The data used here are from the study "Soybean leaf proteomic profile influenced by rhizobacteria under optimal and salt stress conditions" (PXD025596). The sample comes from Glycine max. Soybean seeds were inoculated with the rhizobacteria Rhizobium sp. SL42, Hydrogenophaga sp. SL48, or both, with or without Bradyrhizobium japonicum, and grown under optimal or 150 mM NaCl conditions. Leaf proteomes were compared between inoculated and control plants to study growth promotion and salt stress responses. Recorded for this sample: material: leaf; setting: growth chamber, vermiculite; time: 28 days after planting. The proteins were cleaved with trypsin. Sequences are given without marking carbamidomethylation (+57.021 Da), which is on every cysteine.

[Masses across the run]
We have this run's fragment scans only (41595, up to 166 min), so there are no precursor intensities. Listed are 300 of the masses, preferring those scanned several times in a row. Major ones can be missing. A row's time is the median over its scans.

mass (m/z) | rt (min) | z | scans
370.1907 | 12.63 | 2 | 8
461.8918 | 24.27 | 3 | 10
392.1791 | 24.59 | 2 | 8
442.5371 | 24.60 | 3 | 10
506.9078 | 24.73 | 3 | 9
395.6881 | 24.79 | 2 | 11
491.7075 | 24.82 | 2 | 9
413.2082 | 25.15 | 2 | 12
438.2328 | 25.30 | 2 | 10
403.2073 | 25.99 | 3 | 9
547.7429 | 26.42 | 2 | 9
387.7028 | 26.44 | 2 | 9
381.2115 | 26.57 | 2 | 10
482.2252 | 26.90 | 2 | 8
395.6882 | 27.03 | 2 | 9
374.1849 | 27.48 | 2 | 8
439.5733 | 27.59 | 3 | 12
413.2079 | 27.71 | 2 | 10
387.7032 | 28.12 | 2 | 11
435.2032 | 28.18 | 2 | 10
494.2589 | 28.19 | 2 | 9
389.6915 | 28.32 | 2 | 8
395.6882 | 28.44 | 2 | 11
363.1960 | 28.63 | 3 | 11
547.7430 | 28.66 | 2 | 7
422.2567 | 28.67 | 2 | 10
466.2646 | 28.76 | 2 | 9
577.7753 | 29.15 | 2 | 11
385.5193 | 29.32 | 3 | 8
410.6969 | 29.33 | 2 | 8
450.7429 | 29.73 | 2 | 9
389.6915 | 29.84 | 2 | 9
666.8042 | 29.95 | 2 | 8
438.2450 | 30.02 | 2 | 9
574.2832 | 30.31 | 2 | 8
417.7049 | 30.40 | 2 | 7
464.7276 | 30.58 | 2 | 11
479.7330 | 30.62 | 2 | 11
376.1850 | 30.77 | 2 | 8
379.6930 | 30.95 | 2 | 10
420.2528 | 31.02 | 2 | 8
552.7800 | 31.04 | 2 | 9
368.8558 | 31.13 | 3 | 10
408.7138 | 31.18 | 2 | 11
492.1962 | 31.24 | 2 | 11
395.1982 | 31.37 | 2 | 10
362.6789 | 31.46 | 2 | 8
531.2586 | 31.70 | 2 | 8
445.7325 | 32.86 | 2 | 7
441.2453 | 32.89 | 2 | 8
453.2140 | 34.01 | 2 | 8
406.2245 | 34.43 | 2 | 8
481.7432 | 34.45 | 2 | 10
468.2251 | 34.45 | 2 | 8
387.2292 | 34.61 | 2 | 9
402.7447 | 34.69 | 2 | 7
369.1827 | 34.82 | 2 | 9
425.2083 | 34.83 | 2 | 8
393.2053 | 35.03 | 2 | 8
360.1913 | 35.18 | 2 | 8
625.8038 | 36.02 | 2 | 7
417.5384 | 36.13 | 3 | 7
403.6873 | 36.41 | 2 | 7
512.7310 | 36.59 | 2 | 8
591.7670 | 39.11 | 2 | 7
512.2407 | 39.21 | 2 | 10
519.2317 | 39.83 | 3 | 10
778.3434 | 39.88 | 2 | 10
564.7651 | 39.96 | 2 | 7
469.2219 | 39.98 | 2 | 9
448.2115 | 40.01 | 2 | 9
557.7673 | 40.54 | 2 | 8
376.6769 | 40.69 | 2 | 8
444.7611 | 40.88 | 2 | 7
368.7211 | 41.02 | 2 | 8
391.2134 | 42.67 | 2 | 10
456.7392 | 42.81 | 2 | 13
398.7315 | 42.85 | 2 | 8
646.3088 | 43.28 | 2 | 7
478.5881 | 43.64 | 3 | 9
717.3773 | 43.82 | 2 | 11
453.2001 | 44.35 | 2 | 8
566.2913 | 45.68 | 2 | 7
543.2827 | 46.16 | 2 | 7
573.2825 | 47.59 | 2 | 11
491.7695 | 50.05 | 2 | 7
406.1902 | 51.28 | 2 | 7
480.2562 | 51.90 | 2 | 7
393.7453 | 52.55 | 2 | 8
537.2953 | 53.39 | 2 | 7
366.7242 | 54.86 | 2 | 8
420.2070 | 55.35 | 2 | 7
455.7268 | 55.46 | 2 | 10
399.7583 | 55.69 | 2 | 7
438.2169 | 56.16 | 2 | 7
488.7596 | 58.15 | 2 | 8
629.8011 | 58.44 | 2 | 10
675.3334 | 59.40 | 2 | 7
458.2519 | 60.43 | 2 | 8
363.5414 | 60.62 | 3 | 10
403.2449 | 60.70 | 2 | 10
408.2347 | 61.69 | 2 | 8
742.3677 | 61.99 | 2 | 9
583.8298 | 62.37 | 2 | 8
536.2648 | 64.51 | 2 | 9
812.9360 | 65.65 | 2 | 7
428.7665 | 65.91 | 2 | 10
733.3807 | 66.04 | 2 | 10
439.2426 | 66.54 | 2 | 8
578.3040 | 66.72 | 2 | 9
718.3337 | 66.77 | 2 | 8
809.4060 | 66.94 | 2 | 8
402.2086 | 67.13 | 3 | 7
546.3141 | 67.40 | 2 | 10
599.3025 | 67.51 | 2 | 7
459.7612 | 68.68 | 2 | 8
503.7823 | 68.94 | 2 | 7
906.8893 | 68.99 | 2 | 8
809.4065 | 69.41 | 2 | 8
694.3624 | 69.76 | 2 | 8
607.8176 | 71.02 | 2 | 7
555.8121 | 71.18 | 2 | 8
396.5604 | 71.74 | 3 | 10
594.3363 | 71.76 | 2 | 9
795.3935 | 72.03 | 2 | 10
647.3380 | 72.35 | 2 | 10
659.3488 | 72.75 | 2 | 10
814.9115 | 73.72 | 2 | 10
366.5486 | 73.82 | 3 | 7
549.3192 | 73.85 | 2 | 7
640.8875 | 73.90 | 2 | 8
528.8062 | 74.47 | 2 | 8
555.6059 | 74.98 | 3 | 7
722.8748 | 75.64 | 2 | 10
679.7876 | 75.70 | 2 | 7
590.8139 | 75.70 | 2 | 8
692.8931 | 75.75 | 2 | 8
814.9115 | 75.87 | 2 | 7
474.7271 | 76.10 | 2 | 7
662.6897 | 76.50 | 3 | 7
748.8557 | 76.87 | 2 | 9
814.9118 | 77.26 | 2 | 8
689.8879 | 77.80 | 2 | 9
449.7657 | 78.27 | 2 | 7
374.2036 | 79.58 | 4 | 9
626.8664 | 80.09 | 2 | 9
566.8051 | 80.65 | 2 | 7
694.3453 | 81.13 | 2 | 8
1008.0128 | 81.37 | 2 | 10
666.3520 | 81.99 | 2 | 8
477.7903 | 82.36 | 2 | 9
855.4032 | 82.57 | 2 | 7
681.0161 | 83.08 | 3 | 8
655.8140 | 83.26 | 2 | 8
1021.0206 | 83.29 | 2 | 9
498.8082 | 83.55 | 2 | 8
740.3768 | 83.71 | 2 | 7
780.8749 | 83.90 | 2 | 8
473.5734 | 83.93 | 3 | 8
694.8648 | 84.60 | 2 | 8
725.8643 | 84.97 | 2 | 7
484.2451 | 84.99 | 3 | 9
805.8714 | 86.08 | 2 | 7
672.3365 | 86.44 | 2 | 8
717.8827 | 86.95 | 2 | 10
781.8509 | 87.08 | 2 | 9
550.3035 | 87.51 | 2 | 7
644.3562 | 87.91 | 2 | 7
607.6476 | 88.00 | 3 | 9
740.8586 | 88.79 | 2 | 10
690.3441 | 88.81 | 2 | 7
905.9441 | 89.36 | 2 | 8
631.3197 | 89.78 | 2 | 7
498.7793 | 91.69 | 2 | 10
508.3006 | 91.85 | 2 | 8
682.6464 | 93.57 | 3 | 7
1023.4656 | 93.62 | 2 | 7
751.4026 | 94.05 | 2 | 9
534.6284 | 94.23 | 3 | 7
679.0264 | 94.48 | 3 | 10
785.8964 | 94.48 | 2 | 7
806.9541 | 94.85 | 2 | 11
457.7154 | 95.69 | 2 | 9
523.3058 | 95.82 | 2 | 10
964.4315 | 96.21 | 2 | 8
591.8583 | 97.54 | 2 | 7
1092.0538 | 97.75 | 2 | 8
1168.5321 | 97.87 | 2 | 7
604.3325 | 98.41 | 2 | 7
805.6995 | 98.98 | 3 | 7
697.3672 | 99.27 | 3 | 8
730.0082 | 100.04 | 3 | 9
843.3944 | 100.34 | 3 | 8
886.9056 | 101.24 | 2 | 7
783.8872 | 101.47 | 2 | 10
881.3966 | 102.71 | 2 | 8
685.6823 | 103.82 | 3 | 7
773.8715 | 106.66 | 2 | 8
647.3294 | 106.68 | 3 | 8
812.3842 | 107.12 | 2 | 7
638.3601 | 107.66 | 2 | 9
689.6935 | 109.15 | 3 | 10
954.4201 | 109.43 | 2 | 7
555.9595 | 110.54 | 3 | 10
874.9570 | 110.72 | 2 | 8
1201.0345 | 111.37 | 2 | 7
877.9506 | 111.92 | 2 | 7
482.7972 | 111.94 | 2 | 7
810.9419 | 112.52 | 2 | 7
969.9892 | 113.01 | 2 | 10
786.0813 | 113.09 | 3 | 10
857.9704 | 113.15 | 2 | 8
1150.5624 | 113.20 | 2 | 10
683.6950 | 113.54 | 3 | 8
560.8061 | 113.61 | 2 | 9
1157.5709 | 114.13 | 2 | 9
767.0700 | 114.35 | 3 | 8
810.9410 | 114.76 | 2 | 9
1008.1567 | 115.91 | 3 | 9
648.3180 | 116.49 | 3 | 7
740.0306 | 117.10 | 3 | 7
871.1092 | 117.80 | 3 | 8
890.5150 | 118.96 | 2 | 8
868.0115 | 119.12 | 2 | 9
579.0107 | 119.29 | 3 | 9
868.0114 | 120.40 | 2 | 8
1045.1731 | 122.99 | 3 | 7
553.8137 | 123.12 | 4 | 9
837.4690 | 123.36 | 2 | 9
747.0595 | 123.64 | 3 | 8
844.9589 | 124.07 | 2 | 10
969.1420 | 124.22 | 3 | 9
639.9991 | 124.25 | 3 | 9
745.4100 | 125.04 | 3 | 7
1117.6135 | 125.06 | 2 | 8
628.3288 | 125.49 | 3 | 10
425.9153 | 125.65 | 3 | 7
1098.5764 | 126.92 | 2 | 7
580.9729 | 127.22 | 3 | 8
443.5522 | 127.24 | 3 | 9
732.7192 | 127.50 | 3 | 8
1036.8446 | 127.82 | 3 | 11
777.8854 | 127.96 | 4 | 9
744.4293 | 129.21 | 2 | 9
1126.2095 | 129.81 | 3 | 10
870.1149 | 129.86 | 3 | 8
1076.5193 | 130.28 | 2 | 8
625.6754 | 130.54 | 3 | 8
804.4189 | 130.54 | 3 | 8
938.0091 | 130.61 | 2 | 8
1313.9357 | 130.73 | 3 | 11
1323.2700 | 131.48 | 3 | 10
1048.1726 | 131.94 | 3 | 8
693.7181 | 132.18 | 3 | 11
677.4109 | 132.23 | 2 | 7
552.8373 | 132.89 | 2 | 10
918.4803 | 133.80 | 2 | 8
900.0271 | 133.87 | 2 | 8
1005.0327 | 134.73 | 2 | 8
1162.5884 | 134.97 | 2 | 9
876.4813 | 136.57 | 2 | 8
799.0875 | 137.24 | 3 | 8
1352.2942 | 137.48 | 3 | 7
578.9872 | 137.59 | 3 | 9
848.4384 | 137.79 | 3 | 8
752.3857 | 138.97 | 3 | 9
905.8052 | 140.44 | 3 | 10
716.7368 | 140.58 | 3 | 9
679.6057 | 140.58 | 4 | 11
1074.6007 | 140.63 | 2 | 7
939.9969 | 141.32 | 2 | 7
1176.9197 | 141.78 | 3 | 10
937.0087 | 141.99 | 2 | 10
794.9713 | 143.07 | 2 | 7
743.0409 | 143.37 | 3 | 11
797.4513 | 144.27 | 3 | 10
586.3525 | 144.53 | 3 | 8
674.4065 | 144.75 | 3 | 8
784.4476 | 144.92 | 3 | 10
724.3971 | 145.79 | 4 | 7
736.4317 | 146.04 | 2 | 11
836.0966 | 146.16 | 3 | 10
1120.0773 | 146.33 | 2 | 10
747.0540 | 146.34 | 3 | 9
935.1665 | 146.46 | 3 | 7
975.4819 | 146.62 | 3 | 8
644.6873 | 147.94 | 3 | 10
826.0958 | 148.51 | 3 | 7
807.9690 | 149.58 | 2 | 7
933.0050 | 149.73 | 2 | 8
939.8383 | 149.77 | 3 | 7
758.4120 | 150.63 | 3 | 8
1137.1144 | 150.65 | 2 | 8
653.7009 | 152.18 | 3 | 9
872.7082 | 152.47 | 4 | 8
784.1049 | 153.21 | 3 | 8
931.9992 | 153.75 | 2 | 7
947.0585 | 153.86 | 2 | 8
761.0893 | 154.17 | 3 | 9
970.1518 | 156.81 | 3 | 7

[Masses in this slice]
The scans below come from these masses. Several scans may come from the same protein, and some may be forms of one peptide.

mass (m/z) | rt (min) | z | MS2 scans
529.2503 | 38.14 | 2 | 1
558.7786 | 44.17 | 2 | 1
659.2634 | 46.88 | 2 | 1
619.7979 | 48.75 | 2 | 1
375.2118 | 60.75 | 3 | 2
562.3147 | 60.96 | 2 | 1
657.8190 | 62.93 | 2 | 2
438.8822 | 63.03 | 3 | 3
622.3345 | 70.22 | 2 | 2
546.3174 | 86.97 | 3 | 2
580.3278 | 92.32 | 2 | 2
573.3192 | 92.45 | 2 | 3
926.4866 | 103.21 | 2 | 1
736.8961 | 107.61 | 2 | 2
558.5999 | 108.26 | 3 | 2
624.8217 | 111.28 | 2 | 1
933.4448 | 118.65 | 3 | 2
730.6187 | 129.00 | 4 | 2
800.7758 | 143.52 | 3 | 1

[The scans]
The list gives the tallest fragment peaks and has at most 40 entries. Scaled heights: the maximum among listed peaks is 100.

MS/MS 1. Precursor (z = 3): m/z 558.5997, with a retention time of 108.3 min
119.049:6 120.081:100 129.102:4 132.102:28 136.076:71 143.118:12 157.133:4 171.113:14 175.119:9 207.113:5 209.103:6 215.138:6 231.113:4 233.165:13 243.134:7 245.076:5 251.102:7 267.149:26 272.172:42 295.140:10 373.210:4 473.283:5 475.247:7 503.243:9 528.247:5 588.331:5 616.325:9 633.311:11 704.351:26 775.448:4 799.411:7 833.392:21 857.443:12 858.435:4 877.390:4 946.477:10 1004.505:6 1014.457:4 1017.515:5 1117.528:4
Possible peptides:
1. FFAHLKEDEFDYL, probability 0.90
Source protein: Ferredoxin thioredoxin reductase alpha chain domain-containing protein (LOC100305930, C6SX79)
Identified fragments:
119.049 6 unknown
120.081 100 imm F
129.102 4 unknown
132.102 28 y1
136.076 71 imm Y
143.118 12 unknown
157.133 4 unknown
171.113 14 unknown
175.119 9 unknown
207.113 5 unknown
209.103 6 int AH
215.138 6 unknown
231.113 4 unknown
233.165 13 unknown
243.134 7 unknown
245.076 5 int ED
251.102 7 unknown
267.149 26 a2
272.172 42 unknown
295.140 10 b2
373.210 4 unknown
473.283 5 unknown
475.247 7 a4
503.243 9 b4
528.247 5 unknown
588.331 5 a5
616.325 9 b5
633.311 11 unknown
704.351 26 unknown
775.448 4 unknown
799.411 7 unknown
833.392 21 unknown
857.443 12 unknown
858.435 4 unknown
877.390 4 unknown
946.477 10 unknown
1004.505 6 unknown
1014.457 4 unknown
1017.515 5 unknown
1117.528 4 b9
Probably mixed in: VALEACVQAR [z=2] - 171.113 b2, 175.119 y1, 473.283 y4, 633.311 y5, 704.351 y6, 833.392 y7, 946.477 y8, 1017.515 y9

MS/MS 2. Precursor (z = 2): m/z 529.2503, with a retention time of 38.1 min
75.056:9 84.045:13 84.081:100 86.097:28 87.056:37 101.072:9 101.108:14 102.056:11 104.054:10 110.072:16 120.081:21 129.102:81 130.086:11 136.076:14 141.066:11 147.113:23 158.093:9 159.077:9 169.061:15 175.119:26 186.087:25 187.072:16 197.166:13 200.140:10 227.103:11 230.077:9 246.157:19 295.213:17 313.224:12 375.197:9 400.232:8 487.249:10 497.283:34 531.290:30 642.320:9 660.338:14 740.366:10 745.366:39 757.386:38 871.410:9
Possible peptides:
1. ADNPEGVEAR, probability 0.99
Source protein: CBM20 domain-containing protein (LOC100800965, I1LLN3)
Identified fragments:
75.056 9 unknown
84.045 13 imm E-H2O
84.081 100 unknown
86.097 28 unknown
87.056 37 imm N
101.072 9 unknown
101.108 14 unknown
102.056 11 imm E
104.054 10 unknown
110.072 16 unknown
120.081 21 unknown
129.102 81 unknown
130.086 11 unknown
136.076 14 unknown
141.066 11 unknown
147.113 23 unknown
158.093 9 y1-NH3
159.077 9 a2
169.061 15 b2-H2O
175.119 26 y1
186.087 25 unknown
187.072 16 b2
197.166 13 unknown
200.140 10 unknown
227.103 11 unknown
230.077 9 unknown
246.157 19 y2
295.213 17 unknown
313.224 12 unknown
375.197 9 y3
400.232 8 unknown
487.249 10 unknown
497.283 34 unknown
531.290 30 y5
642.320 9 y6-H2O
660.338 14 y6
740.366 10 y7-NH3
745.366 39 unknown
757.386 38 y7
871.410 9 unknown

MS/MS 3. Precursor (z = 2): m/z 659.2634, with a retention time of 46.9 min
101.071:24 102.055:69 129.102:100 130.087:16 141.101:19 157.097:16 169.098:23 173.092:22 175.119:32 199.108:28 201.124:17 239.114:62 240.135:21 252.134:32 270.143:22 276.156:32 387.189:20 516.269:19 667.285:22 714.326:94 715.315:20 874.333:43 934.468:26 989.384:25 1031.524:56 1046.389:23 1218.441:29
Possible peptides:
1. VGDGDCGSTMYR, probability 0.99
Source protein: 3,4-dihydroxy-2-butanone kinase (LOC100801639, I1L409)
Identified fragments:
101.071 24 unknown
102.055 69 unknown
129.102 100 a2
130.087 16 unknown
141.101 19 unknown
157.097 16 b2
169.098 23 unknown
173.092 22 unknown
175.119 32 y1
199.108 28 unknown
201.124 17 unknown
239.114 62 unknown
240.135 21 unknown
252.134 32 unknown
270.143 22 unknown
276.156 32 unknown
387.189 20 unknown
516.269 19 unknown
667.285 22 unknown
714.326 94 y6
715.315 20 unknown
874.333 43 unknown
934.468 26 unknown
989.384 25 y8
1031.524 56 unknown
1046.389 23 y9
1218.441 29 y11

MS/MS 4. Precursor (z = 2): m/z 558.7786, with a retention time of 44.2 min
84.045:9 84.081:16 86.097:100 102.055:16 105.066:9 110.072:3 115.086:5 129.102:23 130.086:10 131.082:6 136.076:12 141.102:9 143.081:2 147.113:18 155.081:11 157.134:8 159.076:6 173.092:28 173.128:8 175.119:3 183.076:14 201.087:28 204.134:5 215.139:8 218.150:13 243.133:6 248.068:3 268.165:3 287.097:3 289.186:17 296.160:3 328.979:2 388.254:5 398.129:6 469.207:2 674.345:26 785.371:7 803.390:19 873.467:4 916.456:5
Possible peptides:
1. EALEGNDVAAK, probability 0.99
Source protein: Coatomer subunit beta (LOC100802469, I1KG56)
Identified fragments:
84.045 9 imm E-H2O
84.081 16 imm K-NH3
86.097 100 imm L/I
102.055 16 a1
105.066 9 unknown
110.072 3 unknown
115.086 5 int AA-CO
129.102 23 y1-H2O
130.086 10 y1-NH3
131.082 6 unknown
136.076 12 unknown
141.102 9 unknown
143.081 2 int AA
147.113 18 y1
155.081 11 unknown
157.134 8 unknown
159.076 6 unknown
173.092 28 a2
173.128 8 unknown
175.119 3 unknown
183.076 14 b2-H2O
201.087 28 b2
204.134 5 unknown
215.139 8 int LE-CO
218.150 13 y2
243.133 6 int LE
248.068 3 unknown
268.165 3 unknown
287.097 3 int GND
289.186 17 y3
296.160 3 b3-H2O
328.979 2 unknown
388.254 5 y4
398.129 6 unknown
469.207 2 unknown
674.345 26 y7
785.371 7 y8-H2O
803.390 19 y8
873.467 4 unknown
916.456 5 unknown

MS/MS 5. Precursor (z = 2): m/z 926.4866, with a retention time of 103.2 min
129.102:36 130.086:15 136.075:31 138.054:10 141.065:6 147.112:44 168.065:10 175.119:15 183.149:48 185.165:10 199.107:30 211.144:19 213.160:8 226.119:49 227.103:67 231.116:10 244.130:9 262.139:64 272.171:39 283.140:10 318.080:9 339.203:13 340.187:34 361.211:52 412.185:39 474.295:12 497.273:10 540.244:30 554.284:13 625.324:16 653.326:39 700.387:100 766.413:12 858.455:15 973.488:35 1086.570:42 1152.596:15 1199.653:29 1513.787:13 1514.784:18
Possible peptides:
1. LPQGEQLLDSAPEIVDK, probability 0.99
Source protein: Coatomer subunit beta (LOC100802469, I1KG56)
Identified fragments:
129.102 36 y1-H2O
130.086 15 y1-NH3
136.075 31 unknown
138.054 10 unknown
141.065 6 unknown
147.112 44 y1
168.065 10 unknown
175.119 15 unknown
183.149 48 a2
185.165 10 int IV-CO
199.107 30 int PE-CO
211.144 19 b2
213.160 8 int IV
226.119 49 int PQ
227.103 67 int PE
231.116 10 unknown
244.130 9 y2-H2O
262.139 64 y2
272.171 39 unknown
283.140 10 int PQG
318.080 9 unknown
339.203 13 b3
340.187 34 int PEI
361.211 52 y3
412.185 39 int PQGE
474.295 12 y4
497.273 10 unknown
540.244 30 int PQGEQ
554.284 13 int PEIVD
625.324 16 unknown
653.326 39 b6
700.387 100 y6
766.413 12 b7
858.455 15 y8
973.488 35 y9
1086.570 42 y10
1152.596 15 b11
1199.653 29 y11
1513.787 13 y14
1514.784 18 y14 M+1

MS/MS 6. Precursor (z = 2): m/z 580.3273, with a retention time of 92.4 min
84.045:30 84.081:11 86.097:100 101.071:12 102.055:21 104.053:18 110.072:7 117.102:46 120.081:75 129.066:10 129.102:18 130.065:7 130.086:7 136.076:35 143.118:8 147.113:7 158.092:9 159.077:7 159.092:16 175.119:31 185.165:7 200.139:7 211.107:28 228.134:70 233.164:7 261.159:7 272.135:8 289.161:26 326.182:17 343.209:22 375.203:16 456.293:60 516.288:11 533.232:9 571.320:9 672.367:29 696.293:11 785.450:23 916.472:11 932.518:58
Possible peptides:
1. VQFLTDIPAR, probability 0.99
Source protein: a variant or close relative of Ferredoxin thioredoxin reductase alpha chain domain-containing protein (LOC100305930, C6SX79)
Identified fragments:
84.045 30 imm Q-NH3
84.081 11 unknown
86.097 100 imm L/I
101.071 12 imm Q
102.055 21 unknown
104.053 18 unknown
110.072 7 unknown
117.102 46 unknown
120.081 75 imm F
129.066 10 unknown
129.102 18 unknown
130.065 7 unknown
130.086 7 unknown
136.076 35 unknown
143.118 8 unknown
147.113 7 unknown
158.092 9 y1-NH3
159.077 7 unknown
159.092 16 unknown
175.119 31 y1
185.165 7 unknown
200.139 7 a2
211.107 28 b2-NH3
228.134 70 b2
233.164 7 int FL-CO
261.159 7 int FL
272.135 8 unknown
289.161 26 unknown
326.182 17 y3-NH3
343.209 22 y3
375.203 16 b3
456.293 60 y4
516.288 11 unknown
533.232 9 unknown
571.320 9 y5
672.367 29 y6
696.293 11 unknown
785.450 23 y7
916.472 11 unknown
932.518 58 y8

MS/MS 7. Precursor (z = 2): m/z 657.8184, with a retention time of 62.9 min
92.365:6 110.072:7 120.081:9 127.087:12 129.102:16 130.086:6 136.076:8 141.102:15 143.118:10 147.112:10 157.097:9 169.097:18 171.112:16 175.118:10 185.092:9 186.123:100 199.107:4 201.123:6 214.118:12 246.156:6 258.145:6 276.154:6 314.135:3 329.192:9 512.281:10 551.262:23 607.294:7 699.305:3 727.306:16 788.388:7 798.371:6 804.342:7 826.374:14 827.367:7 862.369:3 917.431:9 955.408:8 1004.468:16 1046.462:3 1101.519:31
Possible peptides:
1. NVPSEFEHVEK, probability 0.99
Source protein: Ferritin (H-1, C6TCN5)
Identified fragments:
92.365 6 unknown
110.072 7 imm H
120.081 9 imm F
127.087 12 unknown
129.102 16 y1-H2O
130.086 6 y1-NH3
136.076 8 unknown
141.102 15 unknown
143.118 10 unknown
147.112 10 y1
157.097 9 int PS-CO
169.097 18 unknown
171.112 16 unknown
175.118 10 unknown
185.092 9 int PS
186.123 100 a2
199.107 4 unknown
201.123 6 unknown
214.118 12 b2
246.156 6 unknown
258.145 6 y2-H2O
276.154 6 y2
314.135 3 int PSE
329.192 9 unknown
512.281 10 y4
551.262 23 y9^2
607.294 7 unknown
699.305 3 unknown
727.306 16 int PSEFEH
788.388 7 y6
798.371 6 unknown
804.342 7 unknown
826.374 14 unknown
827.367 7 unknown
862.369 3 unknown
917.431 9 y7
955.408 8 unknown
1004.468 16 y8
1046.462 3 unknown
1101.519 31 y9

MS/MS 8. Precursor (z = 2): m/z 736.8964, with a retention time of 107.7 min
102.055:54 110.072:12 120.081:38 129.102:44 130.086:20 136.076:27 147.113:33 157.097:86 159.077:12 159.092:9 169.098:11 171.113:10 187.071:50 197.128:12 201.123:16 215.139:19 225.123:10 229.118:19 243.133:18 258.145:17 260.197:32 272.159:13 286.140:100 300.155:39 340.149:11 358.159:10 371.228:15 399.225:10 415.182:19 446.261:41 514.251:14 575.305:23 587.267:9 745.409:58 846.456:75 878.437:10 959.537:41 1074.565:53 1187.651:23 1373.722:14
Possible peptides:
1. VGELDLTGLEGEIK, probability 0.99
Source protein: Ferredoxin thioredoxin reductase alpha chain domain-containing protein (LOC100305930, C6SX79)
Identified fragments:
102.055 54 imm E
110.072 12 unknown
120.081 38 unknown
129.102 44 a2
130.086 20 y1-NH3
136.076 27 unknown
147.113 33 y1
157.097 86 b2
159.077 12 int TG
159.092 9 unknown
169.098 11 unknown
171.113 10 int GL
187.071 50 int GE
197.128 12 int LT-H2O
201.123 16 int LD-CO
215.139 19 int LT
225.123 10 int EL-H2O
229.118 19 int LD
243.133 18 int EL
258.145 17 a3
260.197 32 y2
272.159 13 int LTG
286.140 100 b3
300.155 39 int GEL
340.149 11 int ELD-H2O
358.159 10 int ELD
371.228 15 y3-H2O
399.225 10 b4
415.182 19 int GELD
446.261 41 y4
514.251 14 b5
575.305 23 y5
587.267 9 unknown
745.409 58 y7
846.456 75 y8
878.437 10 unknown
959.537 41 y9
1074.565 53 y10
1187.651 23 y11
1373.722 14 y13

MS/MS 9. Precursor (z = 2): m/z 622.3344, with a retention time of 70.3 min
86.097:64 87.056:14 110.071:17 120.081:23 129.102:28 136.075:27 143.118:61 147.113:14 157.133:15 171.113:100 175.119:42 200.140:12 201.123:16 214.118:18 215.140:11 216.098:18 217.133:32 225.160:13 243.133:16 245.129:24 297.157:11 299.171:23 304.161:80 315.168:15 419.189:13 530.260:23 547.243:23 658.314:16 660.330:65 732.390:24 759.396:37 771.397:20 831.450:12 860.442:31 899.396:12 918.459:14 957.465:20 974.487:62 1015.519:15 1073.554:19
Possible peptides:
1. VAVNTVLQDER, probability 0.99
Source protein: Coatomer subunit beta (LOC100802469, I1KG56)
Identified fragments:
86.097 64 imm L/I
87.056 14 imm N
110.071 17 unknown
120.081 23 unknown
129.102 28 unknown
136.075 27 unknown
143.118 61 a2
147.113 14 unknown
157.133 15 unknown
171.113 100 b2
175.119 42 y1
200.140 12 unknown
201.123 16 int TV
214.118 18 int VN
215.140 11 unknown
216.098 18 int NT
217.133 32 unknown
225.160 13 unknown
243.133 16 unknown
245.129 24 unknown
297.157 11 int VNT-H2O
299.171 23 unknown
304.161 80 y2
315.168 15 int VNT
419.189 13 y3
530.260 23 unknown
547.243 23 y4
658.314 16 unknown
660.330 65 y5
732.390 24 unknown
759.396 37 y6
771.397 20 unknown
831.450 12 unknown
860.442 31 y7
899.396 12 unknown
918.459 14 unknown
957.465 20 y8-NH3
974.487 62 y8
1015.519 15 unknown
1073.554 19 y9

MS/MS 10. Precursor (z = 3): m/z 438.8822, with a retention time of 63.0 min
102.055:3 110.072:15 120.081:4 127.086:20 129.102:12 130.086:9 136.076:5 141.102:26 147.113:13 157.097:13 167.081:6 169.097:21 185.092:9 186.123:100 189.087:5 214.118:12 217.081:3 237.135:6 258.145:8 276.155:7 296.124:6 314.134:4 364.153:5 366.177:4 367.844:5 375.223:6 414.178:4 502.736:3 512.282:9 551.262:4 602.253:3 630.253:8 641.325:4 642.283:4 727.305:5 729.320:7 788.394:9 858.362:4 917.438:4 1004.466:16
The same neutral mass as scan 7, in a different charge state and at about the same time. Recurring here: scan 7's b2, y1, y2, y4, y6, y7, y8 and y9^2.
Possible peptides:
1. NVPSEFEHVEK, probability 0.99
Source protein: Ferritin (H-1, C6TCN5)
Identified fragments:
102.055 3 imm E
110.072 15 imm H
120.081 4 imm F
127.086 20 unknown
129.102 12 y1-H2O
130.086 9 y1-NH3
136.076 5 unknown
141.102 26 unknown
147.113 13 y1
157.097 13 int PS-CO
167.081 6 int PS-H2O
169.097 21 unknown
185.092 9 int PS
186.123 100 a2
189.087 5 int SE-CO
214.118 12 b2
217.081 3 int SE
237.135 6 int HV
258.145 8 y2-H2O
276.155 7 y2
296.124 6 int PSE-H2O
314.134 4 int PSE
364.153 5 int SEF
366.177 4 int EHV
367.844 5 y9^3
375.223 6 y3
414.178 4 int FEH
502.736 3 y8^2
512.282 9 y4
551.262 4 y9^2
602.253 3 unknown
630.253 8 unknown
641.325 4 y5
642.283 4 unknown
727.305 5 int PSEFEH
729.320 7 unknown
788.394 9 y6
858.362 4 unknown
917.438 4 y7
1004.466 16 y8

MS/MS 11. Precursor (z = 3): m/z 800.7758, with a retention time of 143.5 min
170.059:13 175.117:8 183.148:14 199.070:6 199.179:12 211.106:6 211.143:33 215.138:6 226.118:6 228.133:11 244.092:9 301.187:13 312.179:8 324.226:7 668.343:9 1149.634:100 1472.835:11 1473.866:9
Possible peptides:
1. LNESEIIEPLIPSILANLEHR, probability 0.90
Source protein: Coatomer subunit beta (LOC100802469, I1KG56)
Identified fragments:
170.059 13 unknown
175.117 8 y1
183.148 14 int PL-CO
199.070 6 unknown
199.179 12 unknown
211.106 6 b2-NH3
211.143 33 int PL
215.138 6 unknown
226.118 6 unknown
228.133 11 b2
244.092 9 int NE
301.187 13 unknown
312.179 8 y2
324.226 7 int PLI
668.343 9 y5
1149.634 100 y10
1472.835 11 y13
1473.866 9 unknown

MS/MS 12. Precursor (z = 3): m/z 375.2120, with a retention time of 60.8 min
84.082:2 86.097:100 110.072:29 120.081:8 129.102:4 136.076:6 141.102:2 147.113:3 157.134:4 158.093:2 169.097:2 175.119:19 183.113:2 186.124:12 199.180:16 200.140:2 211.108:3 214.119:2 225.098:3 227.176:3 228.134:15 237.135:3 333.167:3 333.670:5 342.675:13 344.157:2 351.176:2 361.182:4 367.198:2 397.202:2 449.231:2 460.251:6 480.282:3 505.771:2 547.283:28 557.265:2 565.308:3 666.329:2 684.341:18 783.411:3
Possible peptides:
1. LLNVHSVADR, probability 0.99
Source protein: Ferritin (H-1, C6TCN5)
Identified fragments:
84.082 2 unknown
86.097 100 imm L/I
110.072 29 imm H
120.081 8 unknown
129.102 4 unknown
136.076 6 unknown
141.102 2 unknown
147.113 3 unknown
157.134 4 unknown
158.093 2 y1-NH3
169.097 2 unknown
175.119 19 y1
183.113 2 unknown
186.124 12 int NV-CO
199.180 16 a2
200.140 2 int LN-CO
211.108 3 unknown
214.119 2 int NV
225.098 3 int HS
227.176 3 b2
228.134 15 int LN
237.135 3 int VH
333.167 3 unknown
333.670 5 y6-H2O^2
342.675 13 y6^2
344.157 2 y3-NH3
351.176 2 int NVH
361.182 4 y3
367.198 2 unknown
397.202 2 unknown
449.231 2 y8^2
460.251 6 y4
480.282 3 unknown
505.771 2 y9^2
547.283 28 y5
557.265 2 unknown
565.308 3 unknown
666.329 2 y6-H2O
684.341 18 y6
783.411 3 y7

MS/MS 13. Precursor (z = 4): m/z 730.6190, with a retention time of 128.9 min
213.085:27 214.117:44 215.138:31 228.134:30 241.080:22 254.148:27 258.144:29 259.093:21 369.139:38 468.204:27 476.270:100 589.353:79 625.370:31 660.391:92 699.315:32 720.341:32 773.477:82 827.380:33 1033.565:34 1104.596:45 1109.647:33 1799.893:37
Possible peptides:
1. NVPSEFEHVEKGDALYAMELALSLEK, probability 0.90
Source protein: Ferritin (H-1, C6TCN5)
Identified fragments:
213.085 27 unknown
214.117 44 b2
215.138 31 unknown
228.134 30 unknown
241.080 22 unknown
254.148 27 unknown
258.144 29 y2-H2O
259.093 21 unknown
369.139 38 unknown
468.204 27 unknown
476.270 100 y4
589.353 79 y5
625.370 31 unknown
660.391 92 y6
699.315 32 unknown
720.341 32 unknown
773.477 82 y7
827.380 33 unknown
1033.565 34 y9
1104.596 45 y10
1109.647 33 unknown
1799.893 37 unknown

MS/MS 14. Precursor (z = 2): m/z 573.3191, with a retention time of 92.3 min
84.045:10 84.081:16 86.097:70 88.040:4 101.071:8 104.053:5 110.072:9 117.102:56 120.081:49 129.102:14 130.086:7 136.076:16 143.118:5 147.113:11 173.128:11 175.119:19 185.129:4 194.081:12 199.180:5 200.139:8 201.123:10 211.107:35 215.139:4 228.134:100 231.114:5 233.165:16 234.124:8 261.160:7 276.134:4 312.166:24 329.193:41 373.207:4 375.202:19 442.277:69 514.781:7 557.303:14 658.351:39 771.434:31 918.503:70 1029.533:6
Possible peptides:
1. VQFLTDIPGR, probability 0.99
Source protein: Ferredoxin thioredoxin reductase alpha chain domain-containing protein (LOC100305930, C6SX79)
Identified fragments:
84.045 10 imm Q-NH3
84.081 16 unknown
86.097 70 imm L/I
88.040 4 imm D
101.071 8 imm Q
104.053 5 unknown
110.072 9 unknown
117.102 56 unknown
120.081 49 imm F
129.102 14 unknown
130.086 7 unknown
136.076 16 unknown
143.118 5 unknown
147.113 11 unknown
173.128 11 unknown
175.119 19 y1
185.129 4 unknown
194.081 12 unknown
199.180 5 unknown
200.139 8 a2
201.123 10 unknown
211.107 35 b2-NH3
215.139 4 int LT
228.134 100 b2
231.114 5 unknown
233.165 16 int FL-CO
234.124 8 unknown
261.160 7 int FL
276.134 4 int QF
312.166 24 y3-NH3
329.193 41 y3
373.207 4 unknown
375.202 19 b3
442.277 69 y4
514.781 7 y9-H2O^2
557.303 14 y5
658.351 39 y6
771.434 31 y7
918.503 70 y8
1029.533 6 y9-NH3

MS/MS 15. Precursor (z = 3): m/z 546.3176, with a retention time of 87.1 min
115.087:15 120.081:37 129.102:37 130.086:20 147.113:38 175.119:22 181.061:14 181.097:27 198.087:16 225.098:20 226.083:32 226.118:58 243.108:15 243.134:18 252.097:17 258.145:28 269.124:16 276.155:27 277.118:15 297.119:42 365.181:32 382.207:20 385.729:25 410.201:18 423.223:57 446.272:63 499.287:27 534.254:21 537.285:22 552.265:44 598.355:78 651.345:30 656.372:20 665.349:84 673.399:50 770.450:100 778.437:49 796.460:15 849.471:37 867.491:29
Possible peptides:
1. KGELAVPTAPQVSLAR, probability 0.90
Source protein: a variant or close relative of Ferritin (H-1, C6TCN5)
Identified fragments:
115.087 15 unknown
120.081 37 unknown
129.102 37 unknown
130.086 20 unknown
147.113 38 unknown
175.119 22 y1
181.061 14 unknown
181.097 27 unknown
198.087 16 unknown
225.098 20 unknown
226.083 32 unknown
226.118 58 unknown
243.108 15 unknown
243.134 18 unknown
252.097 17 unknown
258.145 28 unknown
269.124 16 unknown
276.155 27 unknown
277.118 15 unknown
297.119 42 unknown
365.181 32 unknown
382.207 20 unknown
385.729 25 y7^2
410.201 18 unknown
423.223 57 unknown
446.272 63 y4
499.287 27 b5
534.254 21 unknown
537.285 22 unknown
552.265 44 unknown
598.355 78 b6
651.345 30 unknown
656.372 20 y6-NH3
665.349 84 unknown
673.399 50 y6
770.450 100 y7
778.437 49 unknown
796.460 15 b8
849.471 37 unknown
867.491 29 b9

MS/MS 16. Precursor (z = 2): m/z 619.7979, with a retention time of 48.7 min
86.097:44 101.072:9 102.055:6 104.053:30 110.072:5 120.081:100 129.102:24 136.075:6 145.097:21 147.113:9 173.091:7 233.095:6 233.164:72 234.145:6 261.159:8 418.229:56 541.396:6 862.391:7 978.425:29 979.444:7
Possible peptides:
1. FLSTEQDPSSK, probability 0.85
Source protein: Coatomer subunit beta (LOC100802469, I1KG56)
Identified fragments:
86.097 44 imm L/I
101.072 9 imm Q
102.055 6 imm E
104.053 30 unknown
110.072 5 unknown
120.081 100 imm F
129.102 24 y1-H2O
136.075 6 unknown
145.097 21 unknown
147.113 9 y1
173.091 7 unknown
233.095 6 unknown
233.164 72 a2
234.145 6 y2
261.159 8 b2
418.229 56 y4
541.396 6 unknown
862.391 7 unknown
978.425 29 unknown
979.444 7 unknown

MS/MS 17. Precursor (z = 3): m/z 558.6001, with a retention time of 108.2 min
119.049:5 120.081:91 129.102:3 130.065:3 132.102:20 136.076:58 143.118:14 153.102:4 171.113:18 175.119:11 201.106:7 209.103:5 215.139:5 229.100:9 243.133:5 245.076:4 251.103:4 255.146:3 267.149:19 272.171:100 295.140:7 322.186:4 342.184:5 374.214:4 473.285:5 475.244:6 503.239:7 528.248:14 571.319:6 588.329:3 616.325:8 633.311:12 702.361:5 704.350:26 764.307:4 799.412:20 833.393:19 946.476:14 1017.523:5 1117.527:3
Same precursor as scan 1 and at about the same time. Recurring here: scan 1's b2, b4, b5, b9 and y1.
Possible peptides:
1. FFAHLKEDEFDYL, probability 0.90
Source protein: Ferredoxin thioredoxin reductase alpha chain domain-containing protein (LOC100305930, C6SX79)
Identified fragments:
119.049 5 unknown
120.081 91 imm F
129.102 3 unknown
130.065 3 unknown
132.102 20 y1
136.076 58 imm Y
143.118 14 unknown
153.102 4 unknown
171.113 18 unknown
175.119 11 unknown
201.106 7 unknown
209.103 5 unknown
215.139 5 unknown
229.100 9 unknown
243.133 5 unknown
245.076 4 unknown
251.103 4 unknown
255.146 3 unknown
267.149 19 a2
272.171 100 unknown
295.140 7 b2
322.186 4 int AHL
342.184 5 unknown
374.214 4 unknown
473.285 5 unknown
475.244 6 a4
503.239 7 b4
528.248 14 unknown
571.319 6 unknown
588.329 3 a5
616.325 8 b5
633.311 12 unknown
702.361 5 unknown
704.350 26 unknown
764.307 4 unknown
799.412 20 unknown
833.393 19 unknown
946.476 14 unknown
1017.523 5 unknown
1117.527 3 b9
Probably mixed in: VALEACVQAR [z=2] - 171.113 b2, 175.119 y1, 374.214 y3, 473.285 y4, 633.311 y5, 704.350 y6, 833.393 y7, 946.476 y8

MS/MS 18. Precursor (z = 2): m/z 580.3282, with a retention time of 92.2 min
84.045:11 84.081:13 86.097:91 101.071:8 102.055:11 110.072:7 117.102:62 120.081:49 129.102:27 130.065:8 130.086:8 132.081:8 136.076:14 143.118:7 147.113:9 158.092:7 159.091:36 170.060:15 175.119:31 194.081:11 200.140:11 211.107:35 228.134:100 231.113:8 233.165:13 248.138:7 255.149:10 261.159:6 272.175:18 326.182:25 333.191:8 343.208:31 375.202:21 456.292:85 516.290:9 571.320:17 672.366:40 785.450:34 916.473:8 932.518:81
The same precursor as scan 6 and at about the same time. Recurring here: scan 6's b3, y1, y3, y4, y5, y6, y7 and y8.
Possible peptides:
1. VQFLTDIPAR, probability 0.99
Source protein: a variant or close relative of Ferredoxin thioredoxin reductase alpha chain domain-containing protein (LOC100305930, C6SX79)
Identified fragments:
84.045 11 imm Q-NH3
84.081 13 unknown
86.097 91 imm L/I
101.071 8 imm Q
102.055 11 unknown
110.072 7 unknown
117.102 62 unknown
120.081 49 imm F
129.102 27 unknown
130.065 8 unknown
130.086 8 unknown
132.081 8 unknown
136.076 14 unknown
143.118 7 unknown
147.113 9 unknown
158.092 7 y1-NH3
159.091 36 unknown
170.060 15 unknown
175.119 31 y1
194.081 11 unknown
200.140 11 a2
211.107 35 b2-NH3
228.134 100 b2
231.113 8 unknown
233.165 13 int FL-CO
248.138 7 unknown
255.149 10 unknown
261.159 6 int FL
272.175 18 unknown
326.182 25 y3-NH3
333.191 8 unknown
343.208 31 y3
375.202 21 b3
456.292 85 y4
516.290 9 unknown
571.320 17 y5
672.366 40 y6
785.450 34 y7
916.473 8 unknown
932.518 81 y8

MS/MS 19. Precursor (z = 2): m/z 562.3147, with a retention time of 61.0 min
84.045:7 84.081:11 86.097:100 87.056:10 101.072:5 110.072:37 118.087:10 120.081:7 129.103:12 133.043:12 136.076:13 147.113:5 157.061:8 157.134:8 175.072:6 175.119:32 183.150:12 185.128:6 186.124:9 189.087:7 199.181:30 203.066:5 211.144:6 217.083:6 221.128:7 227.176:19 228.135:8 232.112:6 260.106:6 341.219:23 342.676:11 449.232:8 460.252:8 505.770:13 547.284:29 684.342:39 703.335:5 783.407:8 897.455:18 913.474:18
Same neutral mass as scan 12, at another charge and at about the same time. The peaks in common include that scan's y1, y4, y5, y6, y6^2, y7, y8^2 and y9^2.
Possible peptides:
1. LLNVHSVADR, probability 0.99
Source protein: Ferritin (H-1, C6TCN5)
Identified fragments:
84.045 7 unknown
84.081 11 unknown
86.097 100 imm L/I
87.056 10 imm N
101.072 5 unknown
110.072 37 imm H
118.087 10 unknown
120.081 7 unknown
129.103 12 unknown
133.043 12 unknown
136.076 13 unknown
147.113 5 unknown
157.061 8 unknown
157.134 8 unknown
175.072 6 unknown
175.119 32 y1
183.150 12 unknown
185.128 6 unknown
186.124 9 unknown
189.087 7 unknown
199.181 30 a2
203.066 5 unknown
211.144 6 unknown
217.083 6 unknown
221.128 7 unknown
227.176 19 b2
228.135 8 int LN
232.112 6 unknown
260.106 6 unknown
341.219 23 b3
342.676 11 y6^2
449.232 8 y8^2
460.252 8 y4
505.770 13 y9^2
547.284 29 y5
684.342 39 y6
703.335 5 unknown
783.407 8 y7
897.455 18 y8
913.474 18 unknown

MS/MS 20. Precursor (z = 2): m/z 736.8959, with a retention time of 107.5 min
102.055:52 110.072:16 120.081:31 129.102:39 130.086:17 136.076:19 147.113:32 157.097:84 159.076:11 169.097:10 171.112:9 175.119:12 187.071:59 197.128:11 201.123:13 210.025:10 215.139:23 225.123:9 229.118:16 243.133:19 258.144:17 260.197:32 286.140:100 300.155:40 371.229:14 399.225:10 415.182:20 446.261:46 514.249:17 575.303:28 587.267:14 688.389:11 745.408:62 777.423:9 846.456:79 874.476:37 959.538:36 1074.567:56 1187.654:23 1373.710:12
Same precursor as scan 8 and at about the same time. Shared peaks include scan 8's y4, y5, y7, y8, y9, y10, y11 and y13.
Possible peptides:
1. VGELDLTGLEGEIK, probability 0.99
Source protein: Ferredoxin thioredoxin reductase alpha chain domain-containing protein (LOC100305930, C6SX79)
Identified fragments:
102.055 52 imm E
110.072 16 unknown
120.081 31 unknown
129.102 39 a2
130.086 17 y1-NH3
136.076 19 unknown
147.113 32 y1
157.097 84 b2
159.076 11 int TG
169.097 10 unknown
171.112 9 int GL
175.119 12 unknown
187.071 59 int GE
197.128 11 int LT-H2O
201.123 13 int LD-CO
210.025 10 unknown
215.139 23 int LT
225.123 9 int EL-H2O
229.118 16 int LD
243.133 19 int EL
258.144 17 a3
260.197 32 y2
286.140 100 b3
300.155 40 int GEL
371.229 14 y3-H2O
399.225 10 b4
415.182 20 int GELD
446.261 46 y4
514.249 17 b5
575.303 28 y5
587.267 14 unknown
688.389 11 y6
745.408 62 y7
777.423 9 unknown
846.456 79 y8
874.476 37 unknown
959.538 36 y9
1074.567 56 y10
1187.654 23 y11
1373.710 12 y13

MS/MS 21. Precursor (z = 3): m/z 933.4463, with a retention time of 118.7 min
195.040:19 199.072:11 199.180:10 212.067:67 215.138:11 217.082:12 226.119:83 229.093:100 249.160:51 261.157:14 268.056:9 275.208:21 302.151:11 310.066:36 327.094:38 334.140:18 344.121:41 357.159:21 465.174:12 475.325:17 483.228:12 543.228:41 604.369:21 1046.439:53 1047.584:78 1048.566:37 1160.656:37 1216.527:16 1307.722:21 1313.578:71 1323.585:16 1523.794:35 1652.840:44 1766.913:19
Possible peptides:
1. NNDPQMADFIESEFLSEQVESIKK, probability 0.90
Source protein: Ferritin (H-1, C6TCN5)
Identified fragments:
195.040 19 unknown
199.072 11 int ES-H2O
199.180 10 unknown
212.067 67 b2-NH3
215.138 11 unknown
217.082 12 int ES
226.119 83 int PQ
229.093 100 b2
249.160 51 unknown
261.157 14 unknown
268.056 9 unknown
275.208 21 y2
302.151 11 unknown
310.066 36 unknown
327.094 38 b3-NH3
334.140 18 int ADF
344.121 41 b3
357.159 21 int PQM
465.174 12 unknown
475.325 17 y4
483.228 12 unknown
543.228 41 int PQMAD
604.369 21 y5
1046.439 53 unknown
1047.584 78 unknown
1048.566 37 unknown
1160.656 37 y10
1216.527 16 unknown
1307.722 21 y11
1313.578 71 unknown
1323.585 16 unknown
1523.794 35 y13
1652.840 44 y14
1766.913 19 unknown

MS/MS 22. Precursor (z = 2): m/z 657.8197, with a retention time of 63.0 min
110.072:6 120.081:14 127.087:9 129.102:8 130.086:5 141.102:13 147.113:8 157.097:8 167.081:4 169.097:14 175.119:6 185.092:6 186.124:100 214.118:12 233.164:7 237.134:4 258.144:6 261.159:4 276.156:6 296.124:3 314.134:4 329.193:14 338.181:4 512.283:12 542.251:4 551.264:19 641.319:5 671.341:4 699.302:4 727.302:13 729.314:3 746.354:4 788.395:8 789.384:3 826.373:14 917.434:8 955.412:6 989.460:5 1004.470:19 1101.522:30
Same neutral mass as scan 10, in a different charge state and at about the same time. Recurring here: scan 10's y1, y2, y4, y5, y6, y7, y8 and y9^2.
Possible peptides:
1. NVPSEFEHVEK, probability 0.99
Source protein: Ferritin (H-1, C6TCN5)
Identified fragments:
110.072 6 imm H
120.081 14 imm F
127.087 9 unknown
129.102 8 y1-H2O
130.086 5 y1-NH3
141.102 13 unknown
147.113 8 y1
157.097 8 int PS-CO
167.081 4 int PS-H2O
169.097 14 unknown
175.119 6 unknown
185.092 6 int PS
186.124 100 a2
214.118 12 b2
233.164 7 unknown
237.134 4 int HV
258.144 6 y2-H2O
261.159 4 unknown
276.156 6 y2
296.124 3 int PSE-H2O
314.134 4 int PSE
329.193 14 unknown
338.181 4 unknown
512.283 12 y4
542.251 4 unknown
551.264 19 y9^2
641.319 5 y5
671.341 4 unknown
699.302 4 unknown
727.302 13 int PSEFEH
729.314 3 unknown
746.354 4 unknown
788.395 8 y6
789.384 3 unknown
826.373 14 unknown
917.434 8 y7
955.412 6 unknown
989.460 5 unknown
1004.470 19 y8
1101.522 30 y9

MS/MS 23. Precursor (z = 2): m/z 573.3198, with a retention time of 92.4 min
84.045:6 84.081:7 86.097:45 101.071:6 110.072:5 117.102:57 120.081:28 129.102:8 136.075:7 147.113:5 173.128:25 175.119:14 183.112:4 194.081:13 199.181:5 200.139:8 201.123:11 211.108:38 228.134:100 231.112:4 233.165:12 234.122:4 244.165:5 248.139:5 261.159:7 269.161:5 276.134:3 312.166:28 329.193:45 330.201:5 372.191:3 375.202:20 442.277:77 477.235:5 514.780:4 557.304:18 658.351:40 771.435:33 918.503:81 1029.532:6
The same precursor as scan 14 and at about the same time. Recurring here: that scan's b3, y1, y3, y4, y5, y6, y7 and y8.
Possible peptides:
1. VQFLTDIPGR, probability 0.99
Source protein: Ferredoxin thioredoxin reductase alpha chain domain-containing protein (LOC100305930, C6SX79)
Identified fragments:
84.045 6 imm Q-NH3
84.081 7 unknown
86.097 45 imm L/I
101.071 6 imm Q
110.072 5 unknown
117.102 57 unknown
120.081 28 imm F
129.102 8 unknown
136.075 7 unknown
147.113 5 unknown
173.128 25 unknown
175.119 14 y1
183.112 4 unknown
194.081 13 unknown
199.181 5 unknown
200.139 8 a2
201.123 11 unknown
211.108 38 b2-NH3
228.134 100 b2
231.112 4 unknown
233.165 12 int FL-CO
234.122 4 unknown
244.165 5 unknown
248.139 5 int QF-CO
261.159 7 int FL
269.161 5 unknown
276.134 3 int QF
312.166 28 y3-NH3
329.193 45 y3
330.201 5 unknown
372.191 3 unknown
375.202 20 b3
442.277 77 y4
477.235 5 int FLTD
514.780 4 y9-H2O^2
557.304 18 y5
658.351 40 y6
771.435 33 y7
918.503 81 y8
1029.532 6 y9-NH3

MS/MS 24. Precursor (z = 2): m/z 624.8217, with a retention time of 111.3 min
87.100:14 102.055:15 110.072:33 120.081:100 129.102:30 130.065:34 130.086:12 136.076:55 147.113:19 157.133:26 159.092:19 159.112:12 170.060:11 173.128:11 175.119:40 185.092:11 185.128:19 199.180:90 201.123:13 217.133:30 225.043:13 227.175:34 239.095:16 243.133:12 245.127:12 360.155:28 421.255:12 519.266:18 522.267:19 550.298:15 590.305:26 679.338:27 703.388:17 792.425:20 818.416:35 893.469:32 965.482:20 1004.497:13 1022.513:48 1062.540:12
Possible peptides:
1. VSPFDLAASWR, probability 0.99
Source protein: CBM20 domain-containing protein (LOC100800965, I1LLN3)
Identified fragments:
87.100 14 unknown
102.055 15 unknown
110.072 33 unknown
120.081 100 imm F
129.102 30 unknown
130.065 34 unknown
130.086 12 unknown
136.076 55 unknown
147.113 19 unknown
157.133 26 unknown
159.092 19 imm W
159.112 12 a2
170.060 11 unknown
173.128 11 unknown
175.119 40 y1
185.092 11 unknown
185.128 19 unknown
199.180 90 unknown
201.123 13 unknown
217.133 30 unknown
225.043 13 unknown
227.175 34 unknown
239.095 16 unknown
243.133 12 unknown
245.127 12 unknown
360.155 28 int PFD
421.255 12 unknown
519.266 18 y4
522.267 19 unknown
550.298 15 unknown
590.305 26 y5
679.338 27 unknown
703.388 17 y6
792.425 20 unknown
818.416 35 y7
893.469 32 unknown
965.482 20 y8
1004.497 13 unknown
1022.513 48 unknown
1062.540 12 y9
Probably mixed in: LLETLEEFVR [z=2] - 227.175 b2, 421.255 y3, 550.298 y4, 679.338 y5, 792.425 y6, 893.469 y7, 1022.513 y8

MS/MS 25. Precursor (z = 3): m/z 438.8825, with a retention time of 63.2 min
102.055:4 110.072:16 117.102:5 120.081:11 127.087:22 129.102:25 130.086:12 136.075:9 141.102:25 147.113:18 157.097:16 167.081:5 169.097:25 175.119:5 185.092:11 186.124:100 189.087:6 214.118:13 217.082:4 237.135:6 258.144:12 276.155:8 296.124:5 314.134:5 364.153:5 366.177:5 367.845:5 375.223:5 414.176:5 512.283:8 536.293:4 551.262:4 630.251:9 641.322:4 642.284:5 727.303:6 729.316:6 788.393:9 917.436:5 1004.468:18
Same neutral mass as scan 22, in a different charge state and at about the same time. Recurring here: that scan's y1, y2, y4, y5, y6, y7, y8 and y9^2.
Possible peptides:
1. NVPSEFEHVEK, probability 0.99
Source protein: Ferritin (H-1, C6TCN5)
Identified fragments:
102.055 4 imm E
110.072 16 imm H
117.102 5 unknown
120.081 11 imm F
127.087 22 unknown
129.102 25 y1-H2O
130.086 12 y1-NH3
136.075 9 unknown
141.102 25 unknown
147.113 18 y1
157.097 16 int PS-CO
167.081 5 int PS-H2O
169.097 25 unknown
175.119 5 unknown
185.092 11 int PS
186.124 100 a2
189.087 6 int SE-CO
214.118 13 b2
217.082 4 int SE
237.135 6 int HV
258.144 12 y2-H2O
276.155 8 y2
296.124 5 int PSE-H2O
314.134 5 int PSE
364.153 5 int SEF
366.177 5 int EHV
367.845 5 y9^3
375.223 5 y3
414.176 5 int FEH
512.283 8 y4
536.293 4 unknown
551.262 4 y9^2
630.251 9 unknown
641.322 4 y5
642.284 5 unknown
727.303 6 int PSEFEH
729.316 6 unknown
788.393 9 y6
917.436 5 y7
1004.468 18 y8

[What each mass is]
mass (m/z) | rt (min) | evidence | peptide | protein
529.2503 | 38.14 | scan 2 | ADNPEGVEAR | CBM20 domain-containing protein (I1LLN3)
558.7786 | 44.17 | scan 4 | EALEGNDVAAK | Coatomer subunit beta (I1KG56)
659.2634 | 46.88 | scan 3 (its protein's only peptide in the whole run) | VGDGDCGSTMYR | 3,4-dihydroxy-2-butanone kinase (I1L409) (rests on one peptide)
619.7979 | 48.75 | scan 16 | FLSTEQDPSSK | Coatomer subunit beta (I1KG56)
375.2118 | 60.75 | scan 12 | LLNVHSVADR | H-1
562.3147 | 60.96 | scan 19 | LLNVHSVADR | H-1
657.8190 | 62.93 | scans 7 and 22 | NVPSEFEHVEK | H-1
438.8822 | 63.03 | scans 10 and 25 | NVPSEFEHVEK | H-1
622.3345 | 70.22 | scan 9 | VAVNTVLQDER | Coatomer subunit beta (I1KG56)
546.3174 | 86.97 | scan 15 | KGELAVPTAPQVSLAR | a variant or close relative of H-1
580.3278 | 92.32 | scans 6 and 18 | VQFLTDIPAR | a variant or close relative of Ferredoxin thioredoxin reductase alpha chain domain-containing protein (C6SX79)
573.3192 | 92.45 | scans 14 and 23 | VQFLTDIPGR | Ferredoxin thioredoxin reductase alpha chain domain-containing protein (C6SX79)
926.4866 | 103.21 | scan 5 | LPQGEQLLDSAPEIVDK | Coatomer subunit beta (I1KG56)
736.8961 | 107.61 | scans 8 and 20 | VGELDLTGLEGEIK | Ferredoxin thioredoxin reductase alpha chain domain-containing protein (C6SX79)
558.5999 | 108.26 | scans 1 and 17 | FFAHLKEDEFDYL | Ferredoxin thioredoxin reductase alpha chain domain-containing protein (C6SX79)
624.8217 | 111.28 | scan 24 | VSPFDLAASWR | CBM20 domain-containing protein (I1LLN3)
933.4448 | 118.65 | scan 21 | NNDPQMADFIESEFLSEQVESIKK | H-1
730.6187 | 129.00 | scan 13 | NVPSEFEHVEKGDALYAMELALSLEK | H-1
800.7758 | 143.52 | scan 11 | LNESEIIEPLIPSILANLEHR | Coatomer subunit beta (I1KG56)

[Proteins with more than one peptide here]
- Scans 1, 6, 8, 14, 17, 18, 20 and 23: 4 peptides of Ferredoxin thioredoxin reductase alpha chain domain-containing protein (LOC100305930, C6SX79) or of its close relatives.
- Scans 2 and 24: 2 peptides of CBM20 domain-containing protein (LOC100800965, I1LLN3). These scans cover residues 143-153 and 385-394 of its 732 residues.
- Scans 4, 5, 9, 11 and 16: 5 peptides of Coatomer subunit beta (LOC100802469, I1KG56). These scans cover residues 24-34, 123-143, 161-188 and 855-865 of its 950 residues.
- Scans 7, 10, 12, 13, 15, 19, 21, 22 and 25: 5 peptides of Ferritin (H-1, C6TCN5) or of its close relatives.